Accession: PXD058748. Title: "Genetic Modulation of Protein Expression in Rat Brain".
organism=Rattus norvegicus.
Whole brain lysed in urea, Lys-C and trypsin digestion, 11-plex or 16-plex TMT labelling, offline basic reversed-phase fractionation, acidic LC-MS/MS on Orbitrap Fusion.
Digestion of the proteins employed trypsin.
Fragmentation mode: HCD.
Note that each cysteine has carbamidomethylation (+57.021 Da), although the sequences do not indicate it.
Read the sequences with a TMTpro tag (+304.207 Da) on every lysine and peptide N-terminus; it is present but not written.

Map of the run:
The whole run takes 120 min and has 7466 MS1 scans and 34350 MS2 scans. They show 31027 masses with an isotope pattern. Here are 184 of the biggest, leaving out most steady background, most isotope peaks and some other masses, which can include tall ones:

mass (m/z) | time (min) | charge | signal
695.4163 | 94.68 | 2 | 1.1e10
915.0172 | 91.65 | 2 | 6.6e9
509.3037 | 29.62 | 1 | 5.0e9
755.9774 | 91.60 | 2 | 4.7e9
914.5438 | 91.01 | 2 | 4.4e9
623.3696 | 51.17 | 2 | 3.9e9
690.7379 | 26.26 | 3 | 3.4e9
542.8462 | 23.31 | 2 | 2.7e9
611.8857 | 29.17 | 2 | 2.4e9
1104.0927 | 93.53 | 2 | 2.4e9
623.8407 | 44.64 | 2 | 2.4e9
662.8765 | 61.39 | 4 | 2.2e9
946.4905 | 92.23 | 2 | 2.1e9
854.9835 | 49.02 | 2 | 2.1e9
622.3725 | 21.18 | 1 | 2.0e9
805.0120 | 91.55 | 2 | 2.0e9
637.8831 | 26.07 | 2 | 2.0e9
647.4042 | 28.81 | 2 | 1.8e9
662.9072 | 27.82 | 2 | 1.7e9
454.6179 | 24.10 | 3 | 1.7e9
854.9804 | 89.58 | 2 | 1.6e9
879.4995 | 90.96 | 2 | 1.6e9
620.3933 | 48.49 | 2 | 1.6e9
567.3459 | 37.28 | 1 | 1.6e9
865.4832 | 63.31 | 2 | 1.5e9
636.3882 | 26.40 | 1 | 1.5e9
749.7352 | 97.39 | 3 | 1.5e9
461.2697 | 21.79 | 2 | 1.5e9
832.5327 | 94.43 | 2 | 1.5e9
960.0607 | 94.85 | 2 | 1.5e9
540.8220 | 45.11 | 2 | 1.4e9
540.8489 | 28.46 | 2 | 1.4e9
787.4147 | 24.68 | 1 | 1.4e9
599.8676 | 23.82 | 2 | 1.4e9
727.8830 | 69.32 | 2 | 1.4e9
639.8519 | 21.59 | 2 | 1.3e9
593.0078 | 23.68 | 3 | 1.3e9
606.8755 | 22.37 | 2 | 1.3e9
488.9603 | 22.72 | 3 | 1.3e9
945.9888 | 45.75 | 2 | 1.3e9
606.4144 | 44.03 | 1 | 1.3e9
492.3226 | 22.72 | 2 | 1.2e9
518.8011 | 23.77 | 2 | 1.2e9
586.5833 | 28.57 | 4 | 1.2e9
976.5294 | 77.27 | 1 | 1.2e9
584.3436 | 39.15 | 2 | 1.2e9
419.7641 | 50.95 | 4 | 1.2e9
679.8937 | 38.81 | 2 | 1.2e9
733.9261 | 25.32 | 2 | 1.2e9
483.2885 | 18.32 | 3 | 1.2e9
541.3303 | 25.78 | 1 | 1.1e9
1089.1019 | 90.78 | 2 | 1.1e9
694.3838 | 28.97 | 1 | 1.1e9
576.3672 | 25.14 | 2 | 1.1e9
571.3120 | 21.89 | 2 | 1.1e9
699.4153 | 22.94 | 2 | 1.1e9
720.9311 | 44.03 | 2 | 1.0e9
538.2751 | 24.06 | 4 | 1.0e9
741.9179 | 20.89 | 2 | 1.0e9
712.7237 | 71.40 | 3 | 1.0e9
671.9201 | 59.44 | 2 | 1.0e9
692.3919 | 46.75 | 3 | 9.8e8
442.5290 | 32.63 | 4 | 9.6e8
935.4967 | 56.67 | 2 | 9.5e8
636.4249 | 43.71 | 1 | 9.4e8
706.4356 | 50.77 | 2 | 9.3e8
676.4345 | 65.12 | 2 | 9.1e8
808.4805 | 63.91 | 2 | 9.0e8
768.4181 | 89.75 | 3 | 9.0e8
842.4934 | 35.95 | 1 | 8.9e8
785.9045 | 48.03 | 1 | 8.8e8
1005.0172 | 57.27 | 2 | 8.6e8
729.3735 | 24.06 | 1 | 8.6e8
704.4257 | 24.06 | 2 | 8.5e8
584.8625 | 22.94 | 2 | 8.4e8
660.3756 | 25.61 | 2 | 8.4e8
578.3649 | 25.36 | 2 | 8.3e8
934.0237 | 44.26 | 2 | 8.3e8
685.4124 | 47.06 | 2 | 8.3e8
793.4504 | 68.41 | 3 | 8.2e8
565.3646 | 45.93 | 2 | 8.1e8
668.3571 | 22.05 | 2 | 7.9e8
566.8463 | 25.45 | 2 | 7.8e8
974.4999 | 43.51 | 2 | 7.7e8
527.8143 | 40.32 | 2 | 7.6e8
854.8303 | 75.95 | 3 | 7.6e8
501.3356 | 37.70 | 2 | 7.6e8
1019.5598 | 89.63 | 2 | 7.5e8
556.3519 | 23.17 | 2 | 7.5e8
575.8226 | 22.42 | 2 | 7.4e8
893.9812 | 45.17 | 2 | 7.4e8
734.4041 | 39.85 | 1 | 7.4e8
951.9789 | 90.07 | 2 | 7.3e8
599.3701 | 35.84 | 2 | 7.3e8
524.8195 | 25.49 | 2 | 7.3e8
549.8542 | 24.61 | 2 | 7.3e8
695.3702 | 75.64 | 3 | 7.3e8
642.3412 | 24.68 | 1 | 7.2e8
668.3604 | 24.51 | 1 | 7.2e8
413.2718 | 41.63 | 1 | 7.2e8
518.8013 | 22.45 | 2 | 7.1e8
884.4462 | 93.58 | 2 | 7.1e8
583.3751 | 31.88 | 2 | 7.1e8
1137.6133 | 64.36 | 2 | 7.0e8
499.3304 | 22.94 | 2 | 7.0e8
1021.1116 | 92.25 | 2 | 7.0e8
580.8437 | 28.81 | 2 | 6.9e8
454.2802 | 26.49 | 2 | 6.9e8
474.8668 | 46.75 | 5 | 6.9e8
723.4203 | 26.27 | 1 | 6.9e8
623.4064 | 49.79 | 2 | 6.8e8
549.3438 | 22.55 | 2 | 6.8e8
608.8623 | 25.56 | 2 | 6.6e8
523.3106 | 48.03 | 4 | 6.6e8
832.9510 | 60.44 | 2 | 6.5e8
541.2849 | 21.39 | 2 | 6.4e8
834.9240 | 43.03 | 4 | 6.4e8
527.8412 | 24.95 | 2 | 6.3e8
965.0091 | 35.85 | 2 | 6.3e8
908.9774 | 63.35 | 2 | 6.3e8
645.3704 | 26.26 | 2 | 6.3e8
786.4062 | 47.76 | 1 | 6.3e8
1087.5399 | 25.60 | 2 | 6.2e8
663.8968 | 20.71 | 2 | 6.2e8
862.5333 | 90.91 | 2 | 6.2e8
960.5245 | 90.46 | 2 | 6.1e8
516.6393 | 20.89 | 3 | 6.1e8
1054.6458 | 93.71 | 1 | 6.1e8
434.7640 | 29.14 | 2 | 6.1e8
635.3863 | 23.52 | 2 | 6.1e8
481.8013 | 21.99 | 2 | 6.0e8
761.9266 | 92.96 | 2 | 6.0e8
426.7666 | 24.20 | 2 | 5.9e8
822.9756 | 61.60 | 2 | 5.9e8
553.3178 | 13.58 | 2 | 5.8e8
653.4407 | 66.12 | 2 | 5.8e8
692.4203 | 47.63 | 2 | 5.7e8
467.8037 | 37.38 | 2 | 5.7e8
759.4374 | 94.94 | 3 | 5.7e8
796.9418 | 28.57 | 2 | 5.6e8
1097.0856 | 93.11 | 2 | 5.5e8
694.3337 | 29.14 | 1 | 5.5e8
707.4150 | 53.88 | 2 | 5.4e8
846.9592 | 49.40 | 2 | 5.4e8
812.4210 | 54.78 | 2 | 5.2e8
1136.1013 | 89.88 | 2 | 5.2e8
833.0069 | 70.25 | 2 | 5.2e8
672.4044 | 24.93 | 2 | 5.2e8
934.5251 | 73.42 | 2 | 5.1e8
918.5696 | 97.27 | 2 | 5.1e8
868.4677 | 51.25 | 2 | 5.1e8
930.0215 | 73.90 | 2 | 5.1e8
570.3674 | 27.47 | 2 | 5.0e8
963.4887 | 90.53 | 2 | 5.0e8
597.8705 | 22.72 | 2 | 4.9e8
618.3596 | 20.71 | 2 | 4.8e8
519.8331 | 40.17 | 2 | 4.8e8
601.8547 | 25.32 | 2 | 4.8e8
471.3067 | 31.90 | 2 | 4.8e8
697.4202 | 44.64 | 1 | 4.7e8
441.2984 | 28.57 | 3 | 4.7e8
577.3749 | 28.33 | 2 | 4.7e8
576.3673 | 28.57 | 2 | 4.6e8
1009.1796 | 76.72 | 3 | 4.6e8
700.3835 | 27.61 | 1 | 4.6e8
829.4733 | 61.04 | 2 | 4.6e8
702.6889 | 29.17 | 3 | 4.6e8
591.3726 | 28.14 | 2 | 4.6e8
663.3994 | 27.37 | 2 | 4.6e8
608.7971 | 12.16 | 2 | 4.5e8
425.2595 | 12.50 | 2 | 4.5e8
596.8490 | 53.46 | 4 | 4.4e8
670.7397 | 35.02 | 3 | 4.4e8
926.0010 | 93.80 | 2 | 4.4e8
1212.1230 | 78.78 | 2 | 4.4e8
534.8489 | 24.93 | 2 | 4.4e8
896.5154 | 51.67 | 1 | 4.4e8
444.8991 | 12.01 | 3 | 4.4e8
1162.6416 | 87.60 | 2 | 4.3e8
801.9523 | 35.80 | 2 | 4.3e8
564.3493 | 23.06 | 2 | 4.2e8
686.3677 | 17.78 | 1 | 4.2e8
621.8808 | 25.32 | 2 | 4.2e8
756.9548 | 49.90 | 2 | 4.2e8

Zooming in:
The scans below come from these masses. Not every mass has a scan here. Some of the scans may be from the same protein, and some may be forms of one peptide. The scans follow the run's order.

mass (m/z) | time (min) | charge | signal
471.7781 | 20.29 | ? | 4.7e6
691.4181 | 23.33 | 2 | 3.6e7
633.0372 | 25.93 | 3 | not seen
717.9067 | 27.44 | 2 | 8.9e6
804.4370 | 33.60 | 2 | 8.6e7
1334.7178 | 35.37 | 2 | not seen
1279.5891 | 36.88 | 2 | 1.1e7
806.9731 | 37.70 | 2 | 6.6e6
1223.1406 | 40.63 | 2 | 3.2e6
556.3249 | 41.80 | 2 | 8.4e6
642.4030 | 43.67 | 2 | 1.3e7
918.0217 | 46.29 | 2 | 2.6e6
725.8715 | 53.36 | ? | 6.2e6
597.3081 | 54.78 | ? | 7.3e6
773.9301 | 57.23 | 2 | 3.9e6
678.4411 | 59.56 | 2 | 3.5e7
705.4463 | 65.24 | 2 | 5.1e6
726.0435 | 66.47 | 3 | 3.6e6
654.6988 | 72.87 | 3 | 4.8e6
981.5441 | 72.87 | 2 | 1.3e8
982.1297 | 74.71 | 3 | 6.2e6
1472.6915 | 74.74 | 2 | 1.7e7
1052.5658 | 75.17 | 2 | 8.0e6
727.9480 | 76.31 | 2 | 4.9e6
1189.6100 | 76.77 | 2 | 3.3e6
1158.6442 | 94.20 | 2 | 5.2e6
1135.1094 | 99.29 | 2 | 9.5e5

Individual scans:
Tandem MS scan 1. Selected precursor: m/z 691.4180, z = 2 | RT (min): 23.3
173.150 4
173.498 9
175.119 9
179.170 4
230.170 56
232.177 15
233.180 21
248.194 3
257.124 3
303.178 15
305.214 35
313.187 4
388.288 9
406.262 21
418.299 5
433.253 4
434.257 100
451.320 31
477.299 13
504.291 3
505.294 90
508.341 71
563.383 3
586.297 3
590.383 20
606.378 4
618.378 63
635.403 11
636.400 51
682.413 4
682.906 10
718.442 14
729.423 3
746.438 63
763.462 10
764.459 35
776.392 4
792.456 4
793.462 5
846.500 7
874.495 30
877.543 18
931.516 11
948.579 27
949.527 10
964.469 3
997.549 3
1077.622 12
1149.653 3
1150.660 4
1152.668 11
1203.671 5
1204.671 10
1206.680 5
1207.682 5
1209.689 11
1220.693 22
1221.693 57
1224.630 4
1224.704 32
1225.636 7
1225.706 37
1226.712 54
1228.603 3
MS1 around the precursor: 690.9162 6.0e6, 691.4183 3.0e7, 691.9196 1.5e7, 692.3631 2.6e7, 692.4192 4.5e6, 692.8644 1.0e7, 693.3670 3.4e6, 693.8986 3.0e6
Possible identities:
- EALQQGK: very strong
Assigned peaks:
- 434.257: b1
- 505.294: b2
- 508.341: y2
- 746.438: b4
- 618.378: b3
- 636.400: y3
- 764.459: y4
- 305.214: tag ion
- 451.320: y1
- 874.495: b5
- 948.579: y6
- 406.262: a1
- 590.383: a3
- 877.543: y5
- 718.442: a4
- 477.299: a2
- 931.516: b6
- 682.906: prec-17(2+)
- 846.500: a5
- 682.413: prec-18(2+)
- 313.187: int ALQ
- 257.124: int QQ

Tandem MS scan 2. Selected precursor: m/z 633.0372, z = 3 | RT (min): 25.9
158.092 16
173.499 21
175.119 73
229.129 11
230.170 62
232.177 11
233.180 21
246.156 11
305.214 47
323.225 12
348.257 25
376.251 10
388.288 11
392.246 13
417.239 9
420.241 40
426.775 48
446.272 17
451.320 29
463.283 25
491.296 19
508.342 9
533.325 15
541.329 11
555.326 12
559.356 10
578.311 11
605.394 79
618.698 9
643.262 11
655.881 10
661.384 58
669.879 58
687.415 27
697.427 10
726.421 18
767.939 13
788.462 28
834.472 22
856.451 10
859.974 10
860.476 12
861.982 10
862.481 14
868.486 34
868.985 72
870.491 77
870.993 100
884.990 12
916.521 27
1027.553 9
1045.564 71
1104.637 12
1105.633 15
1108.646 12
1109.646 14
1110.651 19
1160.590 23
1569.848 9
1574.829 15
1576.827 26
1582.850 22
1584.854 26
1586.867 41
Possible identities:
- KDEQTGAITVAR: very strong
Assigned peaks:
- 175.119: y1
- 1045.564: y10
- 669.879: b7(2+)
- 426.775: b2(2+)
- 305.214: tag ion
- 788.462: y8
- 687.415: y7
- 916.521: y9
- 1160.590: y11
- 491.296: b3(2+)
- 1110.651: b4 isotope
- 726.421: b8(2+)
- 446.272: y4
- 158.092: y1-17
- 1109.646: b4
- 767.939: b9-18(2+)
- 555.326: b4(2+)
- 246.156: y2
- 229.129: y2-17
- 559.356: y5
- 1027.553: y10-18

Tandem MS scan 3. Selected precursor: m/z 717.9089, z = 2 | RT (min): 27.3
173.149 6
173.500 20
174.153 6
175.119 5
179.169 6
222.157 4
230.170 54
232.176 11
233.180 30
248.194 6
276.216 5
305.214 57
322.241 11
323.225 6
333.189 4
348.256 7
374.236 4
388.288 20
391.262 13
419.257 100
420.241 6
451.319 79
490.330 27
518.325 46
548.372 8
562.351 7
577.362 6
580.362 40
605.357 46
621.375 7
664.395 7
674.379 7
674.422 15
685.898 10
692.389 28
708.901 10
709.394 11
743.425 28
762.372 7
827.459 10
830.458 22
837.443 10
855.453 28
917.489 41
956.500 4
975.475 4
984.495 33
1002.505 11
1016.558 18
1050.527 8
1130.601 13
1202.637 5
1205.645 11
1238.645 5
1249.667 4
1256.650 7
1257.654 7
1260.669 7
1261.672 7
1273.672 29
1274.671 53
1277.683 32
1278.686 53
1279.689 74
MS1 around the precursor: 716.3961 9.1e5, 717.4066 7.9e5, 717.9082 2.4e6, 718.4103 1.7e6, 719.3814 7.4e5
Possible identities:
- NVSSYEK: very strong
Assigned peaks:
- 419.257: b1
- 451.319: y1
- 305.214: tag ion
- 605.357: b3
- 518.325: b2
- 917.489: y5
- 580.362: y2
- 984.495: b6
- 855.453: b5
- 692.389: b4
- 743.425: y3
- 490.330: a2
- 830.458: y4
- 1016.558: y6
- 391.262: a1
- 709.394: prec-17(2+)
- 827.459: a5
- 708.901: prec-18(2+)
- 837.443: b5-18
- 562.351: y2-18
- 674.379: b4-18
- 664.395: a4
- 577.362: a3
- 956.500: a6

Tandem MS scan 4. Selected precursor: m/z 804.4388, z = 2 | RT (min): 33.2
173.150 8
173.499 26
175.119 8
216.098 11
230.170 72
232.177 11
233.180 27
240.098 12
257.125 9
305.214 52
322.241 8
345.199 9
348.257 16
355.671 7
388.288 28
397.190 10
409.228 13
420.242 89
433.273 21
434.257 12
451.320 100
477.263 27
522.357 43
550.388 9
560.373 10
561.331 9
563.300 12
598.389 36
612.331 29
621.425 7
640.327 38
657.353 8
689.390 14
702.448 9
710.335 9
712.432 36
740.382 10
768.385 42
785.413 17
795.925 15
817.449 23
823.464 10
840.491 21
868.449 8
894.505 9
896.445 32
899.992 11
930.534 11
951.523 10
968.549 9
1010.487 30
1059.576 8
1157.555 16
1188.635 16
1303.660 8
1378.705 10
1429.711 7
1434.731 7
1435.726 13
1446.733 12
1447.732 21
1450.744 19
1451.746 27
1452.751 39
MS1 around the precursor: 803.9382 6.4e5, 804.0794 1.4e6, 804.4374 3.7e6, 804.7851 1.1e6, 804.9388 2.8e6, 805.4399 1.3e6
Possible identities:
- DGYQQNFK: very strong
Assigned peaks:
- 451.320: y1
- 420.242: b1
- 305.214: tag ion
- 768.385: b4
- 640.327: b3
- 712.432: y3
- 598.389: y2
- 896.445: b5
- 1010.487: b6
- 612.331: a3
- 477.263: b2
- 840.491: y4
- 1188.635: y7
- 1157.555: b7
- 795.925: prec-17(2+)
- 823.464: y4-17
- 951.523: y5-17
- 257.125: int QQ
- 968.549: y5
- 868.449: a5

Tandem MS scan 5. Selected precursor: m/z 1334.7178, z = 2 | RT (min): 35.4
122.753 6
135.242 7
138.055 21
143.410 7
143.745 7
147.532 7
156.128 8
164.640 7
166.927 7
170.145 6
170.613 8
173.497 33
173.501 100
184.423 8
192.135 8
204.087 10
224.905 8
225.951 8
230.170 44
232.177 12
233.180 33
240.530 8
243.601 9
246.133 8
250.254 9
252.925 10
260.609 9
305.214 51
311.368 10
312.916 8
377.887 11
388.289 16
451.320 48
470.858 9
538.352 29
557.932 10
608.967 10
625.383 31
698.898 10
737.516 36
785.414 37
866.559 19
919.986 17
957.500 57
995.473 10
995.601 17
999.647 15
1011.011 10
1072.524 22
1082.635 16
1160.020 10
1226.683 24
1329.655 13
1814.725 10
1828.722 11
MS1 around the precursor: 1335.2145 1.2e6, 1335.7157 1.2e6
Possible identities:
- KEESGSLGTVDTACSSK: very strong
Assigned peaks:
- 957.500: y6
- 305.214: tag ion
- 451.320: y1
- 785.414: y4
- 737.516: b1
- 625.383: y3
- 538.352: y2
- 1226.683: b6
- 1072.524: y7
- 866.559: b2
- 995.601: b3
- 1082.635: b4
- 1329.655: y10
- 698.898: b8(2+)

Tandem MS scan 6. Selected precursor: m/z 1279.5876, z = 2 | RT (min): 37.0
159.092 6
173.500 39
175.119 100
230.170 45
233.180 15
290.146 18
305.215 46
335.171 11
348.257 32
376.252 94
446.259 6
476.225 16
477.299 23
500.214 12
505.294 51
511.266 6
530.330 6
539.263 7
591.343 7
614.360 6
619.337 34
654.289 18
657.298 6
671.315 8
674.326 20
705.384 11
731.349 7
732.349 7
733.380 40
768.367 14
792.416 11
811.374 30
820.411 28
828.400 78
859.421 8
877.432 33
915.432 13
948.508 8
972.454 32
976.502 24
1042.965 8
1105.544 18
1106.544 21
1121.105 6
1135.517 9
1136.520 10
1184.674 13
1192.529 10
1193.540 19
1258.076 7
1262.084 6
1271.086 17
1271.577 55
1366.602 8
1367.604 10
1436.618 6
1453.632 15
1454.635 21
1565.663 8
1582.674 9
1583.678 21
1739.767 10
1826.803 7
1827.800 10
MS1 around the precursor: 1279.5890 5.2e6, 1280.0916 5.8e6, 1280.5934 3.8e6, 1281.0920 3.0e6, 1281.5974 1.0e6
Possible identities:
- AENNSGVESSSGYGSPGPTWDR: very strong
Assigned peaks:
- 175.119: y1
- 376.252: b1
- 828.400: y7
- 505.294: b2
- 305.215: tag ion
- 733.380: b4
- 619.337: b3
- 877.432: b6
- 348.257: a1
- 972.454: y9
- 811.374: y7-17
- 820.411: b5
- 976.502: b7
- 477.299: a2
- 1454.635: y14 isotope
- 1106.544: b8 isotope
- 674.326: y5
- 654.289: int PGPTWD
- 1105.544: b8
- 290.146: y2
- 1271.086: prec-17(2+)
- 476.225: y3
- 1453.632: y14
- 915.432: y8
- 500.214: int PTWD
- 705.384: a4
- 792.416: a5
- 1136.520: y10 isotope
- 1367.604: y13 isotope
- 1192.529: y11
- 1135.517: y10
- 1582.674: y15
- 948.508: a7
- 1565.663: y15-17
- 1366.602: y13
- 859.421: b6-18
- 591.343: a3
- 539.263: int PGPTW
- 731.349: y6
- 657.298: y5-17
- 159.092: immonium W
- 1436.618: y14-17

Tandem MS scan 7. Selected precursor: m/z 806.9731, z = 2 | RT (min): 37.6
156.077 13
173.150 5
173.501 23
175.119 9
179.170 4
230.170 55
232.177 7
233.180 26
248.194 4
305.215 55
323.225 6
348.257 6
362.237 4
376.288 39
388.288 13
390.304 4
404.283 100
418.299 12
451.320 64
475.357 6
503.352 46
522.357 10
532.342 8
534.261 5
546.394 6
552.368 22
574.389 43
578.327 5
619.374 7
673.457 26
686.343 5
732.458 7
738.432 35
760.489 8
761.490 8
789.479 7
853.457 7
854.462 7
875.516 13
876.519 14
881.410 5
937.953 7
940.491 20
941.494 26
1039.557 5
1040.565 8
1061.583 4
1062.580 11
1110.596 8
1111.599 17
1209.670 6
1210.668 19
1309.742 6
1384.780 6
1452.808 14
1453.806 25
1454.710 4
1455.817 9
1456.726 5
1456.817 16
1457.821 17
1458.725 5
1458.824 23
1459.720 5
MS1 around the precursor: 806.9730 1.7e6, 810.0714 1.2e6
Possible identities:
- VVAVSDGETK: very strong
Assigned peaks:
- 404.283: b1
- 451.320: y1
- 305.215: tag ion
- 503.352: b2
- 574.389: b3
- 376.288: a1
- 738.432: y4
- 673.457: b4
- 552.368: y2
- 940.491: y6
- 875.516: b6
- 1110.596: y8
- 760.489: b5
- 854.462: y5 isotope
- 853.457: y5
- 546.394: a3
- 475.357: a2
- 1209.670: y9
- 1039.557: y7
- 1061.583: b8

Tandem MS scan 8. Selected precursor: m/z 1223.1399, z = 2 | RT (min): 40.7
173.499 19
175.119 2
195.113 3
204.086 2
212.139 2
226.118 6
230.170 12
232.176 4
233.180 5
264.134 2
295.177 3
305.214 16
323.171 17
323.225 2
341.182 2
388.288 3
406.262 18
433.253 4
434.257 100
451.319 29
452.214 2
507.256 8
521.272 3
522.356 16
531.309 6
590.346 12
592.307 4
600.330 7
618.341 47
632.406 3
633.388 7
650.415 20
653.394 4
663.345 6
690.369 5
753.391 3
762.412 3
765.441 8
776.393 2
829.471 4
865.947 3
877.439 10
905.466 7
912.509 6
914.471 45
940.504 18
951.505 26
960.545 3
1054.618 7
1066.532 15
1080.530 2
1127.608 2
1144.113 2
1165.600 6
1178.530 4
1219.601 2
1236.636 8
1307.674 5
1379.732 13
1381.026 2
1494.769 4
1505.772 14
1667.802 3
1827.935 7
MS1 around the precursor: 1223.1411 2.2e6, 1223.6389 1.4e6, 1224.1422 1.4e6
Possible identities:
- EPSPPQPTAAVDGEDQAK: very strong
Assigned peaks:
- 434.257: b1
- 618.341: b3
- 914.471: y15(2+)
- 451.319: y1
- 951.505: y6
- 650.415: y3
- 406.262: a1
- 940.504: b6
- 323.171: int PPQ
- 522.356: y2
- 305.214: tag ion
- 1066.532: y7
- 1505.772: y12
- 590.346: a3
- 1236.636: y9
- 765.441: y4
- 507.256: int PSPPQ
- 1827.935: y15
- 905.466: y15-18(2+)
- 633.388: y3-17
- 600.330: b3-18
- 531.309: b2
- 1165.600: y8
- 226.118: int PQ
- 912.509: a6
- 1307.674: y10
- 592.307: int PPQPTA
- 1494.769: b12
- 632.406: y3-18
- 753.391: y12(2+)
- 865.947: y14(2+)
- 195.113: int PP
- 521.272: int PPQPT
- 341.182: int PTAA
- 1219.601: y9-17

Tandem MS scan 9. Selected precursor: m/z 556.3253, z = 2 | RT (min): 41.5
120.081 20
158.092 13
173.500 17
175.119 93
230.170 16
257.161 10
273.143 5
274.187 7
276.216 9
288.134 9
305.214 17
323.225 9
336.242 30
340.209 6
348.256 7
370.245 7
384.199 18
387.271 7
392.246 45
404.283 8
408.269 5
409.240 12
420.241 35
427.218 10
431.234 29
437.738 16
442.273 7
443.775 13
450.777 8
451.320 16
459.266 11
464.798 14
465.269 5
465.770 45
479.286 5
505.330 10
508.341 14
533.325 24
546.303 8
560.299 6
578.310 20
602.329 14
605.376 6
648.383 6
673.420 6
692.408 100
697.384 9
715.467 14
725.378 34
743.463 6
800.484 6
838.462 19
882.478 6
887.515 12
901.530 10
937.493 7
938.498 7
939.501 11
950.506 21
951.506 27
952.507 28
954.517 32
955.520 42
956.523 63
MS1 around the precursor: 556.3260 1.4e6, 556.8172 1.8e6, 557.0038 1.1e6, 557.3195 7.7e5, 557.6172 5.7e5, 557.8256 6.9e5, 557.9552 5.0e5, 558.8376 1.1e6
Possible identities:
- DGTFLVR: strong
Assigned peaks:
- 692.408: y6
- 175.119: y1
- 392.246: a1
- 420.241: b1
- 725.378: b4
- 578.310: b3
- 120.081: immonium F
- 838.462: b5
- 305.214: tag ion
- 158.092: y1-17
- 257.161: y2-17
- 697.384: a4
- 274.187: y2
- 370.245: y3-17
- 387.271: y3
- 560.299: b3-18

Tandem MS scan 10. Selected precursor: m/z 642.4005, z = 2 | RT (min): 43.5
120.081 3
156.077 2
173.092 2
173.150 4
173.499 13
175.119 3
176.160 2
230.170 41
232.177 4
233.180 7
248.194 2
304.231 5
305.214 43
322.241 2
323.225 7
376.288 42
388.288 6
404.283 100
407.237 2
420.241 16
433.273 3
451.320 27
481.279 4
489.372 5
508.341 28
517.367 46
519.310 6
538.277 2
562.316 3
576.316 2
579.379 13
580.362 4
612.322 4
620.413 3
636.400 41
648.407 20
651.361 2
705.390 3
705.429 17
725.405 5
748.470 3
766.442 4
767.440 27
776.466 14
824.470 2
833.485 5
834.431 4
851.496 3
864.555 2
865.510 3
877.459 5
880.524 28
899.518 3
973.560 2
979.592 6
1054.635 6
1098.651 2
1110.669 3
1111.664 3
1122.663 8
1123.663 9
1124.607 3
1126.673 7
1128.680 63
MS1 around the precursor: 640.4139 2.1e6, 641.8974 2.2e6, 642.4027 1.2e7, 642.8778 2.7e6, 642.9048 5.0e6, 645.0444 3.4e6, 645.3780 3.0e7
Possible identities:
- VIMGAGK: very strong
Assigned peaks:
- 404.283: b1
- 517.367: b2
- 305.214: tag ion
- 376.288: a1
- 636.400: y4
- 880.524: y6
- 508.341: y2
- 451.320: y1
- 767.440: y5
- 648.407: b3
- 705.429: b4
- 776.466: b5
- 579.379: y3
- 489.372: a2
- 833.485: b6
- 748.470: a5
- 620.413: a3

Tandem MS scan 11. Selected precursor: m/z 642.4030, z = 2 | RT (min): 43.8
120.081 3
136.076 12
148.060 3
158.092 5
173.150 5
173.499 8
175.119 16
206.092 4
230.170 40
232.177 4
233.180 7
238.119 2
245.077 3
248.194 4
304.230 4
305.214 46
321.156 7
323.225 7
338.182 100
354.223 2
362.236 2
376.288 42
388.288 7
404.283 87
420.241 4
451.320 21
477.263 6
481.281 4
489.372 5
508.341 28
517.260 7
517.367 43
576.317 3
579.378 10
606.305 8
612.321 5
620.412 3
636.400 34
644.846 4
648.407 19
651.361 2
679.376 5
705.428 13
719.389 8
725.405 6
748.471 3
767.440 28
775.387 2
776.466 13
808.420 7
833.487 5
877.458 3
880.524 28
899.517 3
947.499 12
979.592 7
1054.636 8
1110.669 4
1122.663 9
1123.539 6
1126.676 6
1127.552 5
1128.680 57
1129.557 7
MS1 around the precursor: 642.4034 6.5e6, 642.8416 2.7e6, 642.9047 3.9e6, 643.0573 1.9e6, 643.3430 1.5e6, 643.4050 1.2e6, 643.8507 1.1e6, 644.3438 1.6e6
Same precursor as scan 10 and at about the same time. Recurring here: scan 10's b5, b6, y1, y2, y3, y4, y5 and y6.
Possible identities:
- VIMGAGK: very strong
Assigned peaks:
- 404.283: b1
- 305.214: tag ion
- 517.367: b2
- 376.288: a1
- 636.400: y4
- 508.341: y2
- 767.440: y5
- 880.524: y6
- 451.320: y1
- 648.407: b3
- 776.466: b5
- 705.428: b4
- 579.378: y3
- 489.372: a2
- 833.487: b6
- 620.412: a3
- 748.471: a5

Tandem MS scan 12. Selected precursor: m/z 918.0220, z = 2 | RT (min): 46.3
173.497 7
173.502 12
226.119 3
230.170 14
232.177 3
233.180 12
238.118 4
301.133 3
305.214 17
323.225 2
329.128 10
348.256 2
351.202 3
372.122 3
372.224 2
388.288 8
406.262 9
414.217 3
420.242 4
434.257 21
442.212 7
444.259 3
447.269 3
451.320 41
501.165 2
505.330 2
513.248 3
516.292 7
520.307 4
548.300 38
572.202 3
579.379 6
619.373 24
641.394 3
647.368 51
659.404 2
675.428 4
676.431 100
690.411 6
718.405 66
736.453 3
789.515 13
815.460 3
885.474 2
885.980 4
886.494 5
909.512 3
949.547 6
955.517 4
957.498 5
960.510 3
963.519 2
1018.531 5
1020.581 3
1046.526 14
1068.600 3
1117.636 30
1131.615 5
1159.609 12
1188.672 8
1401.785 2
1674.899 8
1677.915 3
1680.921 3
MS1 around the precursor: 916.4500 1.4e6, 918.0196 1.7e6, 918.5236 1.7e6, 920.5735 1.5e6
Possible identities:
- ENVAPACLPQK: very strong
Assigned peaks:
- 676.431: y3
- 718.405: b4
- 647.368: b3
- 451.320: y1
- 548.300: b2
- 1117.636: y7
- 619.373: a3
- 434.257: b1
- 305.214: tag ion
- 1046.526: b7
- 789.515: y4
- 1159.609: b8
- 329.128: int PAC
- 406.262: a1
- 1188.672: y8
- 442.212: int PACL
- 690.411: a4
- 949.547: y5
- 579.379: y2
- 886.494: b6
- 1018.531: a7
- 1131.615: a8
- 520.307: a2
- 909.512: prec-17(2+)
- 226.119: int PQ
- 1020.581: y6
- 815.460: b5
- 1401.785: y10
- 659.404: y3-17

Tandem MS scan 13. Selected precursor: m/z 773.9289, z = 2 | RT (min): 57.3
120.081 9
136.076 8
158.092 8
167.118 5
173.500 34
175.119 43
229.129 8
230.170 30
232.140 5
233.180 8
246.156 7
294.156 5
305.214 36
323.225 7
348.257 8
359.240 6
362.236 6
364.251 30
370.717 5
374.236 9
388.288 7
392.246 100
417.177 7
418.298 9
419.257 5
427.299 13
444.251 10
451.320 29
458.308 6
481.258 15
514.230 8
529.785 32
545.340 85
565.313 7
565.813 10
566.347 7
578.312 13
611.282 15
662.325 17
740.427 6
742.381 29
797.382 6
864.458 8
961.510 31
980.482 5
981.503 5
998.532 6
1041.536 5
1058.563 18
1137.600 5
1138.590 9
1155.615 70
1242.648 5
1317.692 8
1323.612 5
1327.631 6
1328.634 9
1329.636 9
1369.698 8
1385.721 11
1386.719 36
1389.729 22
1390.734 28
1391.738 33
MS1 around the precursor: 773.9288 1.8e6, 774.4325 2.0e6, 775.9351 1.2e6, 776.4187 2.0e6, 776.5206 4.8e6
Possible identities:
- SPPPGFDSVIAR: very strong
Assigned peaks:
- 392.246: b1
- 545.340: y5
- 1155.615: y11
- 175.119: y1
- 305.214: tag ion
- 529.785: y10(2+)
- 961.510: y9
- 364.251: a1
- 1058.563: y10
- 481.258: y9(2+)
- 611.282: int PPPGFD
- 578.312: y11(2+)
- 1138.590: y11-17
- 120.081: immonium F
- 514.230: int PPGFD
- 864.458: y8
- 229.129: y2-17
- 158.092: y1-17
- 246.156: y2
- 417.177: int PGFD
- 740.427: b5
- 359.240: y3
- 458.308: y4
- 1041.536: y10-17
- 1137.600: y11-18

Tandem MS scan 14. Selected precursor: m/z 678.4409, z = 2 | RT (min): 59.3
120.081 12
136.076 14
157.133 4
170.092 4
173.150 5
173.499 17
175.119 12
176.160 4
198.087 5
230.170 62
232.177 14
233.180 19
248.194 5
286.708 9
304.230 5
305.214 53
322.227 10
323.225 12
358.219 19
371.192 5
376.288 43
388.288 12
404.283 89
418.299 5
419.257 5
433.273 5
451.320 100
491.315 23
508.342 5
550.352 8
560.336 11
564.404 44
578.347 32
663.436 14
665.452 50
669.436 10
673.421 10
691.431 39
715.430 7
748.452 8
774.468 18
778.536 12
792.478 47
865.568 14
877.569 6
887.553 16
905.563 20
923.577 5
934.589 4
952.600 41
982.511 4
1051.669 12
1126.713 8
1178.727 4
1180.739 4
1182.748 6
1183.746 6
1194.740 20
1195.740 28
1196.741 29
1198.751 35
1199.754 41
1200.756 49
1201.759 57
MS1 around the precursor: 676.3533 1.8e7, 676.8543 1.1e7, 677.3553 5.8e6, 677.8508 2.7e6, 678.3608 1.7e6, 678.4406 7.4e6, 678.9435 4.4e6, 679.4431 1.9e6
Possible identities:
- VSSLTLK: very strong
Assigned peaks:
- 451.320: y1
- 404.283: b1
- 305.214: tag ion
- 665.452: y3
- 792.478: b5
- 564.404: y2
- 376.288: a1
- 952.600: y6
- 691.431: b4
- 578.347: b3
- 491.315: b2
- 905.563: b6
- 774.468: b5-18
- 887.553: b6-18
- 663.436: a4
- 865.568: y5
- 778.536: y4
- 560.336: b3-18
- 669.436: prec-18(2+)
- 673.421: b4-18
- 550.352: a3
- 877.569: a6
- 934.589: y6-18

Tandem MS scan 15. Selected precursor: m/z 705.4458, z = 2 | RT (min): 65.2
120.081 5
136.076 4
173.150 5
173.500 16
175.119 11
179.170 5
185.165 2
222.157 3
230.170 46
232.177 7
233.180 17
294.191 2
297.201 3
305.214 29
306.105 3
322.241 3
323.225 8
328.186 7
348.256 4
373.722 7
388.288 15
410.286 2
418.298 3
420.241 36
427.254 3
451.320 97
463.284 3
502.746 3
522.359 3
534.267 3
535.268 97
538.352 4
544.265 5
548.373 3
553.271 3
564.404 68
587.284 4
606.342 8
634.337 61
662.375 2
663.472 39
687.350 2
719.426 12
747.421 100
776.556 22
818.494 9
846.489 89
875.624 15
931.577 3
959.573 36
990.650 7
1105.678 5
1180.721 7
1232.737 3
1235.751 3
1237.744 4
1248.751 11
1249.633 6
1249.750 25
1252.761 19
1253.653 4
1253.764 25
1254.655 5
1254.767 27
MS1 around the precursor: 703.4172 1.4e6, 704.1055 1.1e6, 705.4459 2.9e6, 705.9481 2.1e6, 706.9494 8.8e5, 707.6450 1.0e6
Possible identities:
- DDVLVIK: very strong
Assigned peaks:
- 747.421: b4
- 451.320: y1
- 535.268: b2
- 846.489: b5
- 564.404: y2
- 634.337: b3
- 663.472: y3
- 959.573: b6
- 420.241: b1
- 305.214: tag ion
- 776.556: y4
- 875.624: y5
- 719.426: a4
- 818.494: a5
- 606.342: a3
- 328.186: int DVL
- 990.650: y6
- 931.577: a6
- 427.254: int DVLV

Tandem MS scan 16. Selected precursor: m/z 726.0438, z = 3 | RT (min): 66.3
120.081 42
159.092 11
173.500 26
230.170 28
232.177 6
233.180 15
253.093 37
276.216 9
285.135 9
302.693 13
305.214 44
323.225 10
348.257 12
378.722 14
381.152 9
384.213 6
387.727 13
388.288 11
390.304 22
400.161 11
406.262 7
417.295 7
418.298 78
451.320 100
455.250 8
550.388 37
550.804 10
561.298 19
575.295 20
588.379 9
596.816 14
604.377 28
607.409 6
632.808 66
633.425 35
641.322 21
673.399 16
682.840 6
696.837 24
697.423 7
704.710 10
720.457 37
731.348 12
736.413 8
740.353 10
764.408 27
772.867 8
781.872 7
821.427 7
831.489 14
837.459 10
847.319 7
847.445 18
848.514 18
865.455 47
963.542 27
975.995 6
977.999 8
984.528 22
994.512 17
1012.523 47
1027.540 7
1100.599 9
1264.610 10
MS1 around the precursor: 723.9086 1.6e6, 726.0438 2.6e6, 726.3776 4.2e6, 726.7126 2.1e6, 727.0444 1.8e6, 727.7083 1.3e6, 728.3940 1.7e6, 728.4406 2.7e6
Possible identities:
- LWCTFHDQSM(+15.99)VK: very strong
Assigned peaks:
- 451.320: y1
- 418.298: b1
- 632.808: b7(2+)
- 865.455: b4
- 1012.523: b5
- 305.214: tag ion
- 120.081: immonium F
- 720.457: y4-64
- 550.388: y2
- 253.093: int HD
- 633.425: y3-64
- 604.377: b2
- 963.542: y6-64
- 764.408: b3
- 696.837: b8(2+)
- 984.528: a5
- 390.304: a1
- 575.295: b6(2+)
- 847.445: b4-18
- 848.514: y5-64
- 994.512: b5-18
- 731.348: b9-18(2+)
- 159.092: immonium W
- 400.161: int FHD
- 837.459: a4
- 704.710: prec-64(3+)
- 740.353: b9(2+)
- 1264.610: b7
- 285.135: int FH
- 1100.599: y7-64
- 381.152: int HDQ
- 736.413: a3
- 697.423: y3
- 1027.540: y6

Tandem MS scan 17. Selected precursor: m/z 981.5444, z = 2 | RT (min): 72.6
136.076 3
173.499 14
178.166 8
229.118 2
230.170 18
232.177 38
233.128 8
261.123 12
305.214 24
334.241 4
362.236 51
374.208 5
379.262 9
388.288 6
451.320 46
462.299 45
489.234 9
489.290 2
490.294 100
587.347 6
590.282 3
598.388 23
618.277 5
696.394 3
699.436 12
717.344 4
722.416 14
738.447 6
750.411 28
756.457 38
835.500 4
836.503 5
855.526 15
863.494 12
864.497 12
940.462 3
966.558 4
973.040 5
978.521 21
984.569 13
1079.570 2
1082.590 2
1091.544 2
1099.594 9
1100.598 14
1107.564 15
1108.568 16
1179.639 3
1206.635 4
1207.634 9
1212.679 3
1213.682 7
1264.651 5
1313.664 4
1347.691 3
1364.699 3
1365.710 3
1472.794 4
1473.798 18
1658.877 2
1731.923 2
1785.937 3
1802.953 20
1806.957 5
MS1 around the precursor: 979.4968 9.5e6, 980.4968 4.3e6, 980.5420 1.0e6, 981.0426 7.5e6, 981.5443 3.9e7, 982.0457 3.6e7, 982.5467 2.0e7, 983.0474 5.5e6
Possible identities:
- GQPYIDEVGTFK: very strong
Assigned peaks:
- 490.294: b2
- 362.236: b1
- 451.320: y1
- 462.299: a2
- 756.457: y4
- 750.411: b4
- 305.214: tag ion
- 598.388: y2
- 978.521: b6
- 1108.568: b7 isotope
- 1107.564: b7
- 855.526: y5
- 722.416: a4
- 984.569: y6
- 261.123: int PY
- 864.497: b5 isotope
- 699.436: y3
- 863.494: b5
- 1099.594: y7
- 489.234: int PYID
- 233.128: int PY-28
- 738.447: y4-18
- 587.347: b3
- 973.040: prec-17(2+)
- 374.208: int PYI
- 618.277: int PYIDE
- 966.558: y6-18
- 334.241: a1
- 1472.794: y10
- 1206.635: b8
- 835.500: a5
- 717.344: int PYIDEV
- 1365.710: b10 isotope
- 136.076: immonium Y
- 1212.679: y8
- 1364.699: b10
- 1079.570: a7
- 229.118: int ID

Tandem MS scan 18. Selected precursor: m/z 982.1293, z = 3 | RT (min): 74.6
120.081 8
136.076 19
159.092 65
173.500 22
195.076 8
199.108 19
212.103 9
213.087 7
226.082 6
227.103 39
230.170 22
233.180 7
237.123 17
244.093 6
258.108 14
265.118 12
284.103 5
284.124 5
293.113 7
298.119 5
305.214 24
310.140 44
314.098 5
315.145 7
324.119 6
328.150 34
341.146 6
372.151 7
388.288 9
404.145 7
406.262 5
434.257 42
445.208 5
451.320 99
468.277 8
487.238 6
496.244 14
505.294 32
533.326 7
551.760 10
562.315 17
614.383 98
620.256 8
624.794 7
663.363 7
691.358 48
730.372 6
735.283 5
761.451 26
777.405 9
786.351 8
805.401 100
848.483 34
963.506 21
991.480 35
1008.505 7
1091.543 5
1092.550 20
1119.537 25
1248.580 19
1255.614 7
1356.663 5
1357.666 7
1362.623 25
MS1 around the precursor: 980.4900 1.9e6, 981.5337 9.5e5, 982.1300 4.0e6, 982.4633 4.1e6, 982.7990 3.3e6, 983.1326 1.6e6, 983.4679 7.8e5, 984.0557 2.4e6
Possible identities:
- EAGENWQENPETYEDSFYK: very strong
Assigned peaks:
- 805.401: b5
- 451.320: y1
- 614.383: y2
- 159.092: immonium W
- 691.358: b4
- 310.140: int PET-18
- 434.257: b1
- 227.103: int PE
- 991.480: b6
- 848.483: y4
- 328.150: int PET
- 505.294: b2
- 761.451: y3
- 1362.623: b9
- 1119.537: b7
- 305.214: tag ion
- 963.506: y5
- 1092.550: y6
- 199.108: int PE-28
- 136.076: immonium Y
- 1248.580: b8
- 562.315: b3
- 237.123: int TY-28
- 258.108: int QE
- 265.118: int TY
- 777.405: a5
- 212.103: int NP
- 620.256: int PETYE
- 120.081: immonium F
- 315.145: int WQ
- 372.151: int QEN
- 1255.614: y7
- 293.113: int YE
- 663.363: a4
- 1357.666: y8 isotope
- 226.082: int EN-18
- 341.146: int ENP
- 244.093: int EN
- 1091.543: a7
- 406.262: a1
- 1356.663: y8
- 735.283: int PETYED

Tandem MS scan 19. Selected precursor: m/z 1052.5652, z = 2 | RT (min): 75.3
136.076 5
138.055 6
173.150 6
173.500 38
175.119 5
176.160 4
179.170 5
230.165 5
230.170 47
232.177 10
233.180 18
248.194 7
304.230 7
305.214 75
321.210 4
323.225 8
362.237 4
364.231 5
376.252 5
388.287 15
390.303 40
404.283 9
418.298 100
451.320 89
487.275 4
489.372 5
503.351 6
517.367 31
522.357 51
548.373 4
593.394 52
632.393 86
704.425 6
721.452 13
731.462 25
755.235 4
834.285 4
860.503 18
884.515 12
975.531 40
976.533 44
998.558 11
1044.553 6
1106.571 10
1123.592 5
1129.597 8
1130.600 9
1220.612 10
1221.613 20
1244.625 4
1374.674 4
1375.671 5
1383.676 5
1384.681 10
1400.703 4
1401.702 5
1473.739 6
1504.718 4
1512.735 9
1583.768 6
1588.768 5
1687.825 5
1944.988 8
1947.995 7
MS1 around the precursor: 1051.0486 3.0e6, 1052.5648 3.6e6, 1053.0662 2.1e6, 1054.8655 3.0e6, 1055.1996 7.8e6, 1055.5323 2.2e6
Possible identities:
- LVDVEDMNYQAAK: very strong
Assigned peaks:
- 418.298: b1
- 451.320: y1
- 632.393: b3
- 305.214: tag ion
- 593.394: y3
- 522.357: y2
- 976.533: b6 isotope
- 975.531: b6
- 390.303: a1
- 517.367: b2
- 731.462: b4
- 860.503: b5
- 721.452: y4
- 884.515: y5
- 998.558: y6
- 1220.612: b8
- 1106.571: b7
- 1130.600: y7 isotope
- 1129.597: y7
- 704.425: y4-17
- 136.076: immonium Y
- 1383.676: b9
- 489.372: a2
- 1244.625: y8

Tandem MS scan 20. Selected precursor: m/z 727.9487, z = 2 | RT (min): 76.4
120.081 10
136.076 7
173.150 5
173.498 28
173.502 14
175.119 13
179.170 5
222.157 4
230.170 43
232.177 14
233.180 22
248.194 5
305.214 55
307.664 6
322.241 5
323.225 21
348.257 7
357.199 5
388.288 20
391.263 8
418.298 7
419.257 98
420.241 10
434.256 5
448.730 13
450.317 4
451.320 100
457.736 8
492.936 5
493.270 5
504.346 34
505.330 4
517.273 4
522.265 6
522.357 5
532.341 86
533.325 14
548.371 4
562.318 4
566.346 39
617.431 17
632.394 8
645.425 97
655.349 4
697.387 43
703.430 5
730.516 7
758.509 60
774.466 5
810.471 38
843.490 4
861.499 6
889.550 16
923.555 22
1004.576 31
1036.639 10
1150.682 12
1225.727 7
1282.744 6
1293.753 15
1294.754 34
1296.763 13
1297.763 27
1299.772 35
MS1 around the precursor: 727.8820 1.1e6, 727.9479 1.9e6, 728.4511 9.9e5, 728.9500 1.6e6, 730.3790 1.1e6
Possible identities:
- NLLLMDK: very strong
Assigned peaks:
- 451.320: y1
- 419.257: b1
- 645.425: b3
- 532.341: b2
- 758.509: b4
- 305.214: tag ion
- 697.387: y3
- 566.346: y2
- 810.471: y4
- 504.346: a2
- 1004.576: b6
- 923.555: y5
- 617.431: a3
- 889.550: b5
- 1036.639: y6
- 391.263: a1
- 730.516: a4

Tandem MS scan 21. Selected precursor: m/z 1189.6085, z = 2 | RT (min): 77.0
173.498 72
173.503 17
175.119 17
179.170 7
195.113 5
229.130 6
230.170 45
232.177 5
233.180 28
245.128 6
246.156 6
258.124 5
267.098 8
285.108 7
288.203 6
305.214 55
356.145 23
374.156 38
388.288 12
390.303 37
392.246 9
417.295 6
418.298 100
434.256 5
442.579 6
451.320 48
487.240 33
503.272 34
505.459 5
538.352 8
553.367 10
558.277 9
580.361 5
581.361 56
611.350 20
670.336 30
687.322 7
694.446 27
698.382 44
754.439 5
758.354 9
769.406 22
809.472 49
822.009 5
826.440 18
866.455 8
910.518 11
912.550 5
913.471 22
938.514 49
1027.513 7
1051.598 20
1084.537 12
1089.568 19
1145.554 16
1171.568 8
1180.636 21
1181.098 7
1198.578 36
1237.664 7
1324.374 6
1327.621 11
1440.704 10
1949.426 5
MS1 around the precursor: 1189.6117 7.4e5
Possible identities:
- LYLDELEGGGNSGASCK: very strong
Assigned peaks:
- 418.298: b1
- 581.361: b2
- 305.214: tag ion
- 938.514: b5
- 809.472: b4
- 451.320: y1
- 698.382: y3
- 390.303: a1
- 1198.578: y10
- 694.446: b3
- 913.471: y6
- 1180.636: b7
- 1051.598: b6
- 611.350: y2
- 826.440: y5
- 1084.537: y8
- 910.518: a5
- 1327.621: y11
- 1440.704: y12
- 553.367: a2
- 1181.098: prec-17(2+)
- 1237.664: b8
- 1027.513: y7

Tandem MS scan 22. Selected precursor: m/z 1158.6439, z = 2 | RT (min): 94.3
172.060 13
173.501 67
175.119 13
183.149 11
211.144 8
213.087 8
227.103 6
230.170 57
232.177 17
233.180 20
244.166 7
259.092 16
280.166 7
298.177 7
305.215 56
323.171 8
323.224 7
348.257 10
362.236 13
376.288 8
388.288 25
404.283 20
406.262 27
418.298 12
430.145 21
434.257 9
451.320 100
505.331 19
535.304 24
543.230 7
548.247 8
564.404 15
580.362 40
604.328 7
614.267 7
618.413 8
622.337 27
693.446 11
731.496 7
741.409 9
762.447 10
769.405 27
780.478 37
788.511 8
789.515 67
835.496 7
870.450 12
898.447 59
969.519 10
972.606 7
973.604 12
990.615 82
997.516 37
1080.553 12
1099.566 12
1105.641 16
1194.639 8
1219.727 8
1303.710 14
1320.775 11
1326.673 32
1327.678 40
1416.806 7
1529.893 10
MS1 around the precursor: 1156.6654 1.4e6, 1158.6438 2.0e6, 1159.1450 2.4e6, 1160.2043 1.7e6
Possible identities:
- TESFEVTLDPLSLEK: very strong
Assigned peaks:
- 451.320: y1
- 990.615: y6
- 898.447: b5
- 305.215: tag ion
- 1327.678: b9 isotope
- 580.362: y2
- 780.478: y4
- 997.516: b6
- 1326.673: b9
- 406.262: b1
- 622.337: b3
- 769.405: b4
- 535.304: b2
- 1105.641: y7
- 870.450: a5
- 1080.553: b7-18
- 693.446: y3
- 183.149: int PL-28
- 969.519: a6
- 741.409: a4
- 213.087: int DP
- 211.144: int PL
- 280.166: int PLS-18
- 972.606: y6-18
- 298.177: int PLS
- 604.328: b3-18

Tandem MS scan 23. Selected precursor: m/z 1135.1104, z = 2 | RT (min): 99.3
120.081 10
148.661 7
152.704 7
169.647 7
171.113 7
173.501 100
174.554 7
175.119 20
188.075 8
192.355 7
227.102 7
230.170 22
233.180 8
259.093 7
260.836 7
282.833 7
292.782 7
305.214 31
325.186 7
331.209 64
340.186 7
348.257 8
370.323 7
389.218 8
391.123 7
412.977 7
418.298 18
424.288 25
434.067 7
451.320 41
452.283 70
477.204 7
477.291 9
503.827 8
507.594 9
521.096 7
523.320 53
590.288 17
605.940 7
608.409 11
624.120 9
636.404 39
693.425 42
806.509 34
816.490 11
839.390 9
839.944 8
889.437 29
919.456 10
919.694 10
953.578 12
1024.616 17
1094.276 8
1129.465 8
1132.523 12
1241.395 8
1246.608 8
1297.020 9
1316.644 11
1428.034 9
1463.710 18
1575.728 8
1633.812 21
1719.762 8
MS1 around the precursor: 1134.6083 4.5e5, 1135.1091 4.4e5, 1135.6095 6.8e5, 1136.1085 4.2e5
Possible identities:
- FALGIFAINEAVESGDVGR: very strong
Assigned peaks:
- 452.283: b1
- 331.209: y3
- 523.320: b2
- 693.425: b4
- 636.404: b3
- 806.509: b5
- 305.214: tag ion
- 889.437: y9
- 424.288: a1
- 1633.812: y16
- 175.119: y1
- 1463.710: y14
- 590.288: y6
- 1024.616: b7
- 1132.523: y11
- 953.578: b6
- 608.409: a3
- 1316.644: y13
- 120.081: immonium F
- 389.218: int GIFA
- 171.113: int LG

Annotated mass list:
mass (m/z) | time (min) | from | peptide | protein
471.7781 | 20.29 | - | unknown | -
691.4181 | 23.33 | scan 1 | EALQQGK | Pbxip1
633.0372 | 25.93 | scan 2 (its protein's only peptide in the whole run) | KDEQTGAITVAR | Mpp7 (rests on one peptide)
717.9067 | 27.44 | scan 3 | NVSSYEK | Pacsin2
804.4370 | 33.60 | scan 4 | DGYQQNFK | Caprin1
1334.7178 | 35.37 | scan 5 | KEESGSLGTVDTACSSK | Gprin1
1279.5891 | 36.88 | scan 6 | AENNSGVESSSGYGSPGPTWDR | Dhx9
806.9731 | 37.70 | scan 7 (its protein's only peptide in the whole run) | VVAVSDGETK | Xrn1 (rests on one peptide)
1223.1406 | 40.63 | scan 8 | EPSPPQPTAAVDGEDQAK | Pbxip1
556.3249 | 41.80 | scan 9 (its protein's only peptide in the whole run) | DGTFLVR | Pik3r2 (or a close relative) (rests on one peptide)
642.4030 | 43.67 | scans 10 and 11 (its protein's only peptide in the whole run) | VIMGAGK | Ganab (rests on one peptide)
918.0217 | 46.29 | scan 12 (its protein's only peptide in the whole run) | ENVAPACLPQK | F10 (rests on one peptide)
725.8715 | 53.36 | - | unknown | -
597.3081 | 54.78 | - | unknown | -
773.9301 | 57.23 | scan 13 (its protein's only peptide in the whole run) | SPPPGFDSVIAR | Parp3 (rests on one peptide)
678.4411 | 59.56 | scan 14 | VSSLTLK | Ncam1
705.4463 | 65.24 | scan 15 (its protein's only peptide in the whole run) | DDVLVIK | Mtif2 (rests on one peptide)
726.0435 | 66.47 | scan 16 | LWCTFHDQSM(+15.99)VK | Akr1b1
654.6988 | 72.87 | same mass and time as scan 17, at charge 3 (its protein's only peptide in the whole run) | GQPYIDEVGTFK | Mpz (rests on one peptide)
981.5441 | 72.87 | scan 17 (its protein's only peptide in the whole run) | GQPYIDEVGTFK | Mpz (rests on one peptide)
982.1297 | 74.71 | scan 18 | EAGENWQENPETYEDSFYK | Cacna2d1
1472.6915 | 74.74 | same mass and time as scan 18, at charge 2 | EAGENWQENPETYEDSFYK | Cacna2d1
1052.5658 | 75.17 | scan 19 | LVDVEDMNYQAAK | Acsl1
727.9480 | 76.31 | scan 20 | NLLLMDK | Ryr2
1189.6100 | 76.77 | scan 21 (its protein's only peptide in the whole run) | LYLDELEGGGNSGASCK | Gopc (rests on one peptide)
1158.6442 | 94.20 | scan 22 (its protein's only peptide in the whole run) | TESFEVTLDPLSLEK | F13a1 (rests on one peptide)
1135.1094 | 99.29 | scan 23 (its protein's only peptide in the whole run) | FALGIFAINEAVESGDVGR | Iqgap1 (rests on one peptide)

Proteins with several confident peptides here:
- Scans 1 and 8: 2 peptides of Pre-B-cell leukemia transcription factor-interacting protein 1 (Pbxip1, A2VD12). These scans cover residues 164-181 and 311-317 of its 722 residues.